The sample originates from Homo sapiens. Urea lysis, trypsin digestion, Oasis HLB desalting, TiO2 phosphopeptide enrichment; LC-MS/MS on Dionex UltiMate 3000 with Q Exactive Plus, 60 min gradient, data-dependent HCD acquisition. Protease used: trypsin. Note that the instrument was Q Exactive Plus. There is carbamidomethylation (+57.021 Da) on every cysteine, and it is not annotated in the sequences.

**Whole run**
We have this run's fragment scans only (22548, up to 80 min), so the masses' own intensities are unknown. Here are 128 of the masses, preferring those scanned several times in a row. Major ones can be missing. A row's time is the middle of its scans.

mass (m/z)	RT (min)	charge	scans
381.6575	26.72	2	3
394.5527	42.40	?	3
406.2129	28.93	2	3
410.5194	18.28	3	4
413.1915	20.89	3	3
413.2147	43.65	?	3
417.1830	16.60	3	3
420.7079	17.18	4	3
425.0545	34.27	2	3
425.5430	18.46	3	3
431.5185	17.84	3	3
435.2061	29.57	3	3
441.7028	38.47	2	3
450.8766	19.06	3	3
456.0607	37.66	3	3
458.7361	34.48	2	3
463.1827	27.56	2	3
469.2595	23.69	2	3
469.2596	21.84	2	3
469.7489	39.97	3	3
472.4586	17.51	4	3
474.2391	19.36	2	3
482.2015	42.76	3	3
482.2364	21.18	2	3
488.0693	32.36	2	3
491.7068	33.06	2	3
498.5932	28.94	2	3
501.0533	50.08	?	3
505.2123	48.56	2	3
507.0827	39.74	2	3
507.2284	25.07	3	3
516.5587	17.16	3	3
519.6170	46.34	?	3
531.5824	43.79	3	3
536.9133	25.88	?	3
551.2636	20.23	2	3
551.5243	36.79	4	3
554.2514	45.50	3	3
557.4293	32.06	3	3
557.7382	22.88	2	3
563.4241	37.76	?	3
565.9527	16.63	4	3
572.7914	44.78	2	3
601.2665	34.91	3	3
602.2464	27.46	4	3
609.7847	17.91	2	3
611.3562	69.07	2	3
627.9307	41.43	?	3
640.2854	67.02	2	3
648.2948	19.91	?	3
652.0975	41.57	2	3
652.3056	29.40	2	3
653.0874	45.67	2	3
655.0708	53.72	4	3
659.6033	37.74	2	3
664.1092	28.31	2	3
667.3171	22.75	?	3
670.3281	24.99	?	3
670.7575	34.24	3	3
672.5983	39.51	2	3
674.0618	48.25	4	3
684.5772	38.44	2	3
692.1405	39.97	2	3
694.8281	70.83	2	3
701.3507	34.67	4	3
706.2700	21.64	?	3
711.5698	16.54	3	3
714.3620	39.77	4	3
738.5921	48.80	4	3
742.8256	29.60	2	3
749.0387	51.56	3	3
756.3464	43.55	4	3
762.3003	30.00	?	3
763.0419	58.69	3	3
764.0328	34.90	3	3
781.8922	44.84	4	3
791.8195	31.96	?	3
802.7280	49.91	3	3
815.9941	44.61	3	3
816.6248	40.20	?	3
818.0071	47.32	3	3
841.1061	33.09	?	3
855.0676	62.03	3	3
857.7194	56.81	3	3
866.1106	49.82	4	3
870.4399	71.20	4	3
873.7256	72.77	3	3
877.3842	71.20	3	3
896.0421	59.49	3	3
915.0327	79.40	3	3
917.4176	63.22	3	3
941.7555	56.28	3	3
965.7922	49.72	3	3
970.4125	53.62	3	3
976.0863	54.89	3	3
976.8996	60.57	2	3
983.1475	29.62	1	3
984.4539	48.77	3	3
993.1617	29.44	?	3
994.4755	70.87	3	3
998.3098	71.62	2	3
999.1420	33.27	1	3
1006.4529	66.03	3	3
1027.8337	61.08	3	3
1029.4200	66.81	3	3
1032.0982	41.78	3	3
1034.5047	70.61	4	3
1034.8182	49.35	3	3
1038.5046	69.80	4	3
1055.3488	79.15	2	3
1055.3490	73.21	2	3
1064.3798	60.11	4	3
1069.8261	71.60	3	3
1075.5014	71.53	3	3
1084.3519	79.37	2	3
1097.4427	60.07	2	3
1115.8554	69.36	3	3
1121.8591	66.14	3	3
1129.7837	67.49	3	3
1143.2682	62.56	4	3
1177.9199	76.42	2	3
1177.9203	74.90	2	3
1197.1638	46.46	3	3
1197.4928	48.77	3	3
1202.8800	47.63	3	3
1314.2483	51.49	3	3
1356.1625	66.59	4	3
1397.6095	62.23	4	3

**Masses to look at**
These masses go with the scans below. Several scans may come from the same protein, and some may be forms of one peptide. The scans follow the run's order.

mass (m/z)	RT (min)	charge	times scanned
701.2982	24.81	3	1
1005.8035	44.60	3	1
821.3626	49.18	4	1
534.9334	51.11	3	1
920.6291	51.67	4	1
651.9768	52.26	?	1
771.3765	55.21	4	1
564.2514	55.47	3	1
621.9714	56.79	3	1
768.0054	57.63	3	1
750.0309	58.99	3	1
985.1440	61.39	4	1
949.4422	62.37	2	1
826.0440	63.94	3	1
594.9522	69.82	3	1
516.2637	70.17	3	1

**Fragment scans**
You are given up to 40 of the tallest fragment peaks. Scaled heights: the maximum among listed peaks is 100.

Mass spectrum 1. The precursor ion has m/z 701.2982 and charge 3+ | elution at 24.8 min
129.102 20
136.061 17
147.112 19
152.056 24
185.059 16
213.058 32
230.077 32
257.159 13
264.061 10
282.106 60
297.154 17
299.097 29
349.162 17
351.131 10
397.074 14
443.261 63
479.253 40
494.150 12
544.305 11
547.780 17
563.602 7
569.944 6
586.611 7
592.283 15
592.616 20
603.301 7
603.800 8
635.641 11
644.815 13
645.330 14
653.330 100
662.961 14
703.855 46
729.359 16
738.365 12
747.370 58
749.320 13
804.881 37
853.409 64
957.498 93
ID: DNS[+79.9663]PDSTPNHPSQTTPAQK, probability 0.99
Marked peaks: y1-H2O at 129.10, y1 at 147.11, b2 at 230.08, y2-H2O at 257.16, int. PAQ at 297.15, b3-H3PO4 at 299.10, int. PNH at 349.16, b3 at 397.07, y4 at 443.26, y9(2+) at 479.25, y5 at 544.31, y10(2+) at 547.78, y12-NH3(2+) at 644.82, y12(2+) at 653.33, y13(2+) at 703.86, y14-H2O(2+) at 738.37, y14(2+) at 747.37, y15(2+) at 804.88, y16(2+) at 853.41, y9 at 957.50

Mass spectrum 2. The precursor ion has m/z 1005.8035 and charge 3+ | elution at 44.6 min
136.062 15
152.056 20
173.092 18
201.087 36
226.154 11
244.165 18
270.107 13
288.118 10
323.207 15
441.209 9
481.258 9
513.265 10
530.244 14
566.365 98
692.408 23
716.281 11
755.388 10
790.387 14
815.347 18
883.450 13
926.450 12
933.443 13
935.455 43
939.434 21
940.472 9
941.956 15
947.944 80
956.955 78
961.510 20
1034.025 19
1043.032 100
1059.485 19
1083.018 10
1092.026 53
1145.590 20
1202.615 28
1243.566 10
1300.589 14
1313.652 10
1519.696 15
ID: AESSSGGGTVPSSAGILEQGPSPGDGS[+79.9663]PPKPK, probability 0.90
Marked peaks: a2 at 173.09, b2 at 201.09, y2-H2O at 226.15, y2 at 244.17, b3-H2O at 270.11, b3 at 288.12, int. PPK at 323.21, y10-H3PO4(2+) at 481.26, int. PSSAGI at 513.27, y10(2+) at 530.24, y5 at 566.37, y7-H3PO4 at 692.41, b9-H2O at 716.28, y7 at 790.39, b10-H2O at 815.35, y19-NH3(2+) at 947.94, y10-H3PO4 at 961.51, y22-H3PO4(2+) at 1043.03, y10 at 1059.49, y22-H2O(2+) at 1083.02, y22(2+) at 1092.03, y12-H3PO4 at 1145.59, y13-H3PO4 at 1202.62, y12 at 1243.57, y13 at 1300.59

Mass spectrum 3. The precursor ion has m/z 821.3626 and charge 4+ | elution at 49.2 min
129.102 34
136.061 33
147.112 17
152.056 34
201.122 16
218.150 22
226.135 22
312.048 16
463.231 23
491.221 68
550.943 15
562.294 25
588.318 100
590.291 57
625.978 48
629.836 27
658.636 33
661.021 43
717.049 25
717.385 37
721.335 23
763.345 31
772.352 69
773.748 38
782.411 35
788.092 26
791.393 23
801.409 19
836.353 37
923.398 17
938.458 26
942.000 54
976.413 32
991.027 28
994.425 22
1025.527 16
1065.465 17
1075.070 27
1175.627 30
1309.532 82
ID: [-17.0265]-QLEHVMDSAAEDPQS[+79.9663]PKT[+79.9663]PPHFQTHLAK, probability 0.90
Marked peaks: y1-H2O at 129.10, y1 at 147.11, y2-NH3 at 201.12, y2 at 218.15, y4-NH3(2+) at 226.14, a4 at 463.23, b4 at 491.22, a5 at 562.29, y10(2+) at 588.32, b5 at 590.29, y11-H3PO4(2+) at 629.84, y16(3+) at 658.64, b6 at 721.34, y13(2+) at 791.39, b7 at 836.35, b8 at 923.40, y16-H3PO4(2+) at 938.46, b9-H2O at 976.41, b9 at 994.43, b10 at 1065.47, y10 at 1175.63, b12 at 1309.53

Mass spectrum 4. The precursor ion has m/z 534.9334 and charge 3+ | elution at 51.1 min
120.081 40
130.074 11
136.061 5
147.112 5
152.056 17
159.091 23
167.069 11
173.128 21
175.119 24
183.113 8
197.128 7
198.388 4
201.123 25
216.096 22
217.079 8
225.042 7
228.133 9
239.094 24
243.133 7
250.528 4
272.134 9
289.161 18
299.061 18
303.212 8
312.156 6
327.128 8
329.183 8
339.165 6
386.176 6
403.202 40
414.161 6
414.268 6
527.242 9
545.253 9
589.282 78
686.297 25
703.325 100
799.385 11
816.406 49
ID: LSESQLELNWNNR, probability 0.99
Marked peaks: W immonium at 159.09, a2 at 173.13, y1 at 175.12, b2-H2O at 183.11, b2 at 201.12, int. SQ at 216.10, int. SE at 217.08, int. LN at 228.13, int. LE at 243.13, y2-NH3 at 272.13, y2 at 289.16, b3-H2O at 312.16, int. SQL at 329.18, y3-NH3 at 386.18, y3 at 403.20, b5-H2O at 527.24, b5 at 545.25, y4 at 589.28, y5-NH3 at 686.30, y5 at 703.33, y6-NH3 at 799.39, y6 at 816.41

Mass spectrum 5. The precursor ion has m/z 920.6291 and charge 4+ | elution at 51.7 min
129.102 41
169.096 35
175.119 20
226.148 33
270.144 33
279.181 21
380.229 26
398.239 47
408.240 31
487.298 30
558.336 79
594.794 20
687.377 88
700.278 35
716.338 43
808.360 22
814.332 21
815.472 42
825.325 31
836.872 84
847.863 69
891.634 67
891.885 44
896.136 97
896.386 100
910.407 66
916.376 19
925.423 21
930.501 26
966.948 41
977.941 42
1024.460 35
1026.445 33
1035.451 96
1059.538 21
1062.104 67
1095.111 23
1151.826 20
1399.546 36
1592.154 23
ID: unidentified

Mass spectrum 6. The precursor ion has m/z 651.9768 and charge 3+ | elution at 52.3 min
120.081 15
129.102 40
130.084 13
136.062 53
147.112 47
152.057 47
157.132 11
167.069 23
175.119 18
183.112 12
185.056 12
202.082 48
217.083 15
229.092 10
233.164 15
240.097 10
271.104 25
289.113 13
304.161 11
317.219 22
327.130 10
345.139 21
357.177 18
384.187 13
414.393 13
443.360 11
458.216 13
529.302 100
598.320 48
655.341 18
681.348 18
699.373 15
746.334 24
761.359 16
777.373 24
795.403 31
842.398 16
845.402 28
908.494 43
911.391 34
ID: SNSLSEQLAINTS[+79.9663]PDAVK, probability 0.98
Marked peaks: y1-H2O at 129.10, y1-NH3 at 130.08, y1 at 147.11, b2-NH3 at 185.06, b2 at 202.08, int. SE at 217.08, b3-H2O at 271.10, b3 at 289.11, y3 at 317.22, int. SEQ-H2O at 327.13, int. SEQ at 345.14, b4-H2O at 384.19, y5 at 529.30, y6-H3PO4 at 598.32, y7-H3PO4 at 699.37, b7 at 746.33, b8-NH3 at 842.40, y8 at 911.39

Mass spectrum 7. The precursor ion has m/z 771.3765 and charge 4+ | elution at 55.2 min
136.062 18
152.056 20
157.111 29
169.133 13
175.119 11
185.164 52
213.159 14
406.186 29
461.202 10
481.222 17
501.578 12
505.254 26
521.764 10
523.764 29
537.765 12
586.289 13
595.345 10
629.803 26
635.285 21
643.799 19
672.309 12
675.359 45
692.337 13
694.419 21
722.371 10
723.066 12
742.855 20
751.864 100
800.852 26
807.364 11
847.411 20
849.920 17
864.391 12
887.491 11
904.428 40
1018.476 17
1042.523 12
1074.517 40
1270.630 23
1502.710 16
ID: PPTSM[+15.9949]SRSPPTVLVICGPGNNGGDGLVCAR, probability 0.90
Marked peaks: y1 at 175.12, y3 at 406.19, y4 at 505.25, y13-NH3(2+) at 635.29, y13(2+) at 643.80, y14(2+) at 672.31, y6 at 675.36, y8 at 847.41, y9 at 904.43, y10 at 1018.48

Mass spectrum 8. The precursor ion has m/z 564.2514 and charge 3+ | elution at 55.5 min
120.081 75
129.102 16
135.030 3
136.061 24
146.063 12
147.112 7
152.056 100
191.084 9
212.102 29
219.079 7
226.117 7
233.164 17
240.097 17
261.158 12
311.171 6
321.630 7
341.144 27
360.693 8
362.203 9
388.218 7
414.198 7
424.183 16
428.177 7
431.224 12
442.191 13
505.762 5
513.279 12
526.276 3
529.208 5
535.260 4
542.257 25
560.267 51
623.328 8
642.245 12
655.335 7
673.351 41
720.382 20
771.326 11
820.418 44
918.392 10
ID: MSPNETLFLES[+79.9663]TNK, probability 0.95
Marked peaks: F immonium at 120.08, y1-H2O at 129.10, y1 at 147.11, a2 at 191.08, int. PN at 212.10, b2 at 219.08, y2 at 261.16, int. PNE at 341.14, y3 at 362.20, int. SPNE at 428.18, y4-H3PO4 at 431.22, int. PNET at 442.19, y5-H3PO4 at 560.27, y6-H3PO4 at 673.35, y6 at 771.33, y7-H3PO4 at 820.42, y7 at 918.39

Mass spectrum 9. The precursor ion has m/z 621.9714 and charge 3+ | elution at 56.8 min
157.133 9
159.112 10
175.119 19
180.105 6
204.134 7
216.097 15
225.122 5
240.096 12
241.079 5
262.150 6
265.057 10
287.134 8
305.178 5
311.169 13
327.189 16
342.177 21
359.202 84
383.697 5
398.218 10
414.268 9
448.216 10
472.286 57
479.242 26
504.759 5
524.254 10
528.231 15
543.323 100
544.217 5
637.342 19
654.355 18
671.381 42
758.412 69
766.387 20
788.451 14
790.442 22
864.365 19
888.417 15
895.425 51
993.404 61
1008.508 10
ID: LFHGS[+79.9663]LEELSQALPSR, probability 0.99
Marked peaks: y1 at 175.12, y3(2+) at 180.11, int. SQ at 216.10, y2 at 262.15, int. SQA at 287.13, y6-H2O(2+) at 327.19, y3-NH3 at 342.18, y3 at 359.20, b7-H3PO4(2+) at 383.70, b3 at 398.22, b8-H3PO4(2+) at 448.22, y4 at 472.29, b9-H3PO4(2+) at 504.76, b5-H3PO4 at 524.25, y5 at 543.32, b6-H3PO4 at 637.34, y6-NH3 at 654.36, y6 at 671.38, y7 at 758.41, b7-H3PO4 at 766.39, b7 at 864.37, b8-H3PO4 at 895.43, b8 at 993.40, b9-H3PO4 at 1008.51

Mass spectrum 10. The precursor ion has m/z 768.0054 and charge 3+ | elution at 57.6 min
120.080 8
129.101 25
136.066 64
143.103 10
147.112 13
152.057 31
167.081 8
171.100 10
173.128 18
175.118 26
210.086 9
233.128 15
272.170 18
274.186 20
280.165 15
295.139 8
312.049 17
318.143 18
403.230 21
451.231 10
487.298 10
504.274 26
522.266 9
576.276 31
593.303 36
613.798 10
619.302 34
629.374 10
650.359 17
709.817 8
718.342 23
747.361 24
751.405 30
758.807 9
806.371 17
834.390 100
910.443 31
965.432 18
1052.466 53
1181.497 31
ID: GS[+79.9663]PLNAAPYGIESMSQDTEVR, probability 0.99
Marked peaks: y1 at 175.12, y2 at 274.19, int. PYG at 318.14, y3 at 403.23, b5-H3PO4 at 451.23, y4 at 504.27, b6-H3PO4 at 522.27, b7-H3PO4 at 593.30, y5 at 619.30, y6 at 747.36, y14(2+) at 806.37, y7 at 834.39, b10-H3PO4 at 910.44, y8 at 965.43, y9 at 1052.47, y10 at 1181.50

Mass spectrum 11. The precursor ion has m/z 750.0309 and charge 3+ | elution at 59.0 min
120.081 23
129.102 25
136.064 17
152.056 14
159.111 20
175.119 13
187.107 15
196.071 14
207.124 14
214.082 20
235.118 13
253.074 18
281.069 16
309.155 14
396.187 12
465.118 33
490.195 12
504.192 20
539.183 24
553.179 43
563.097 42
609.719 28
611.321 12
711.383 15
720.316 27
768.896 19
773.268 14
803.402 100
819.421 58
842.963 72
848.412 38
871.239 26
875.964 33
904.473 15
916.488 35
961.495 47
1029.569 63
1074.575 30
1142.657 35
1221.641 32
ID: VSS[+79.9663]SGLTDSLFILKEENSNK, probability 0.55 / VSSS[+79.9663]GLTDSLFILKEENSNK, probability 0.30 / VS[+79.9663]SSGLTDSLFILKEENSNK, probability 0.10
Too few site-determining ions to place the modification firmly.
Marked peaks, assuming the first: F immonium at 120.08, y1-H2O at 129.10, a2 at 159.11, b2 at 187.11, y10(2+) at 611.32, y12(2+) at 711.38, y6 at 720.32, y13(2+) at 768.90, y14(2+) at 819.42, y7 at 848.41, y15(2+) at 875.96, y16(2+) at 904.47, y8 at 961.50, y9 at 1074.58, y10 at 1221.64

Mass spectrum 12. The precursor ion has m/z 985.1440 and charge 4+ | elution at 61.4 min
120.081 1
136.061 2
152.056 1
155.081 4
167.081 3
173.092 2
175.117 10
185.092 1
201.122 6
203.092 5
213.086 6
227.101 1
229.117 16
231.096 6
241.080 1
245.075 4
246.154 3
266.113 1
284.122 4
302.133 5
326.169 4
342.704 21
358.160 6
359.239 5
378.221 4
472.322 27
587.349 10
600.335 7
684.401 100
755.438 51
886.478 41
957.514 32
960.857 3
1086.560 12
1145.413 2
ID: IDEPST[+79.9663]PYHSM[+15.9949]MGDDEDACSDTEATEAMAPDILAR, probability 0.30 / IDEPS[+79.9663]TPYHSM[+15.9949]MGDDEDACSDTEATEAMAPDILAR, probability 0.15 / IDEPS[+79.9663]TPYHSMM[+15.9949]GDDEDACSDTEATEAMAPDILAR, probability 0.15 / IDEPSTPYHS[+79.9663]M[+15.9949]MGDDEDACSDTEATEAMAPDILAR, probability 0.10
Too few site-determining ions to place the modification firmly.
Marked peaks, assuming the first: int. AT-H2O at 155.08, int. PS-H2O at 167.08, int. AT at 173.09, y1 at 175.12, int. PS at 185.09, a2 at 201.12, int. PD at 213.09, int. EP at 227.10, b2 at 229.12, int. TE at 231.10, int. DE at 245.08, y2 at 246.15, int. APD at 284.12, int. TEA at 302.13, int. PDI at 326.17, y6(2+) at 342.70, b3 at 358.16, y3 at 359.24, y7(2+) at 378.22, y4 at 472.32, y5 at 587.35, y6 at 684.40, y7 at 755.44, y8 at 886.48, y9 at 957.51, y10 at 1086.56

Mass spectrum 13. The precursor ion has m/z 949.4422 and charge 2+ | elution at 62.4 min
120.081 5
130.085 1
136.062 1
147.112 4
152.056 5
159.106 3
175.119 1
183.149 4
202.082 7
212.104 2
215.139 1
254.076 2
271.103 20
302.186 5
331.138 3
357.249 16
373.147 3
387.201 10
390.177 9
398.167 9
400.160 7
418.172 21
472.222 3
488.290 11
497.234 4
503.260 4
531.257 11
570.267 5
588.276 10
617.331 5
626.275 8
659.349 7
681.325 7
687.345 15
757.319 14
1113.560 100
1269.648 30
ID: SNS[+79.9663]FIGVPNGEVEMPLK, probability 0.95
Marked peaks: F immonium at 120.08, y1-NH3 at 130.09, y1 at 147.11, b2 at 202.08, int. PN at 212.10, b3-H3PO4 at 271.10, y3 at 357.25, int. PNGE at 398.17, b4-H3PO4 at 418.17, y4 at 488.29, int. PNGEV at 497.23, b5-H3PO4 at 531.26, b6-H3PO4 at 588.28, y5 at 617.33, int. PNGEVE at 626.28, b7-H3PO4 at 687.35, y10 at 1113.56, y12 at 1269.65

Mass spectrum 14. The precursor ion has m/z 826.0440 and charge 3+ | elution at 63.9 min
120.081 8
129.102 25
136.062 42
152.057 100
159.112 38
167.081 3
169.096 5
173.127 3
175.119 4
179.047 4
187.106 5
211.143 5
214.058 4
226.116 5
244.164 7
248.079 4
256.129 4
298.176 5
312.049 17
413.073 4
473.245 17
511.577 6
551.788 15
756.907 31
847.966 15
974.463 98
ID: SVS[+79.9663]TDNLS[+79.9663]PSLLKPFQEGPSGR, probability 0.45 / S[+79.9663]VSTDNLS[+79.9663]PSLLKPFQEGPSGR, probability 0.30 / SVST[+79.9663]DNLS[+79.9663]PSLLKPFQEGPSGR, probability 0.15
Too few site-determining ions to place the modification firmly.
Marked peaks, assuming the first: F immonium at 120.08, a2 at 159.11, b2-H2O at 169.10, y1 at 175.12, b2 at 187.11, b3-H3PO4 at 256.13, int. PSL at 298.18, y5 at 473.25, y10(2+) at 551.79, y14(2+) at 756.91, y16-H3PO4(2+) at 847.97, y9 at 974.46

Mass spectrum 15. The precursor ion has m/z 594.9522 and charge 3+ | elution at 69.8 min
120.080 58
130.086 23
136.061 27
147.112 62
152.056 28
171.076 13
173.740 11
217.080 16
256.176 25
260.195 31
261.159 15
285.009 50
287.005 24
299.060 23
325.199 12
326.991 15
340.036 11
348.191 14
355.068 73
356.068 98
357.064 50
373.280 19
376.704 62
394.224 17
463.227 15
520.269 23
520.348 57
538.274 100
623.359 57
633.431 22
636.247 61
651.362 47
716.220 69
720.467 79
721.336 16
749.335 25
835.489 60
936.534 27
ID: RVS[+79.9663]S[+79.9663]SGLTDSLFILK, probability 0.50 / RVS[+79.9663]SS[+79.9663]GLTDSLFILK, probability 0.30 / RVSS[+79.9663]S[+79.9663]GLTDSLFILK, probability 0.15
Too few site-determining ions to place the modification firmly.
Marked peaks, assuming the first: b2-NH3(2+) at 120.08, y1-NH3 at 130.09, y1 at 147.11, int. TD at 217.08, b2 at 256.18, y2 at 260.20, int. LF at 261.16, b3-H3PO4 at 325.20, int. SLF at 348.19, y3 at 373.28, y4 at 520.35, y5 at 633.43, b6-H3PO4 at 636.25, b6-H2O at 716.22, y6 at 720.47, b7-H3PO4 at 749.34, y7 at 835.49, y8 at 936.53

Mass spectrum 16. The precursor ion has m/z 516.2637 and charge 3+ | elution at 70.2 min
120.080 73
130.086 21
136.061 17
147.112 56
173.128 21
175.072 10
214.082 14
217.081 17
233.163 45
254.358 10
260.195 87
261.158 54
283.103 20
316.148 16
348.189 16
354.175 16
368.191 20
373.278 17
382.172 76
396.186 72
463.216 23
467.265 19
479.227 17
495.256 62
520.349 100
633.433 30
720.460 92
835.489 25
ID: VS[+79.9663]SSGLTDSLFILK, probability 0.35 / VSS[+79.9663]SGLTDSLFILK, probability 0.30 / VSSS[+79.9663]GLTDSLFILK, probability 0.25 / VSSSGLT[+79.9663]DSLFILK, probability 0.10
Too few site-determining ions to place the modification firmly.
Marked peaks, assuming the first: F immonium at 120.08, y1-NH3 at 130.09, y1 at 147.11, int. SS at 175.07, int. TD at 217.08, int. LF-CO at 233.16, y2 at 260.20, int. LF at 261.16, int. DSL at 316.15, int. SLF at 348.19, y3 at 373.28, int. DSLF at 463.22, y4 at 520.35, y5 at 633.43, y6 at 720.46, y7 at 835.49

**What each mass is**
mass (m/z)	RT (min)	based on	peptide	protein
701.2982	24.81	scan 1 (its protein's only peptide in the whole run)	DNS[+79.9663]PDSTPNHPSQTTPAQK	ANKRD12 (rests on one peptide)
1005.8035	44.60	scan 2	AESSSGGGTVPSSAGILEQGPSPGDGS[+79.9663]PPKPK	ARHGAP17
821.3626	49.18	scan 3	[-17.0265]-QLEHVMDSAAEDPQS[+79.9663]PKT[+79.9663]PPHFQTHLAK	KIF15
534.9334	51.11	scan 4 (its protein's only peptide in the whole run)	LSESQLELNWNNR	IL2RG (rests on one peptide)
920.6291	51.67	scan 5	unknown	-
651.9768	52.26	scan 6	SNSLSEQLAINTS[+79.9663]PDAVK	FKBP15
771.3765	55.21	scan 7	PPTSM[+15.9949]SRSPPTVLVICGPGNNGGDGLVCAR	NAXE
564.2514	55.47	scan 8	MSPNETLFLES[+79.9663]TNK	RRAGC (or a close relative)
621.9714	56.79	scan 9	LFHGS[+79.9663]LEELSQALPSR	ARHGAP9
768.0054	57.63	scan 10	GS[+79.9663]PLNAAPYGIESMSQDTEVR	PTPN1
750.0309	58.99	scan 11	VSS[+79.9663]SGLTDSLFILKEENSNK (site uncertain)	DENND1B
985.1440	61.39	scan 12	IDEPST[+79.9663]PYHSM[+15.9949]MGDDEDACSDTEATEAMAPDILAR (only a guess)	PPP1R2, if the peptide is right
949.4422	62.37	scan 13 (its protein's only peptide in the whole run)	SNS[+79.9663]FIGVPNGEVEMPLK	TDRD3 (rests on one peptide)
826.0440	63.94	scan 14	SVS[+79.9663]TDNLS[+79.9663]PSLLKPFQEGPSGR (site uncertain)	ARHGAP9
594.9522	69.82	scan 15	RVS[+79.9663]S[+79.9663]SGLTDSLFILK (site uncertain)	DENND1B
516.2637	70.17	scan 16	VS[+79.9663]SSGLTDSLFILK (site uncertain)	DENND1B

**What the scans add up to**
- Scans 9 and 14: 2 peptides of Rho GTPase-activating protein 9 (ARHGAP9, Q9BRR9). These scans cover residues 109-124 and 142-163 of its 750 residues.
- Scans 11, 15 and 16: 3 peptides of DENN domain-containing protein 1B (DENND1B, Q6P3S1). These scans cover residues 650-670 of its 775 residues.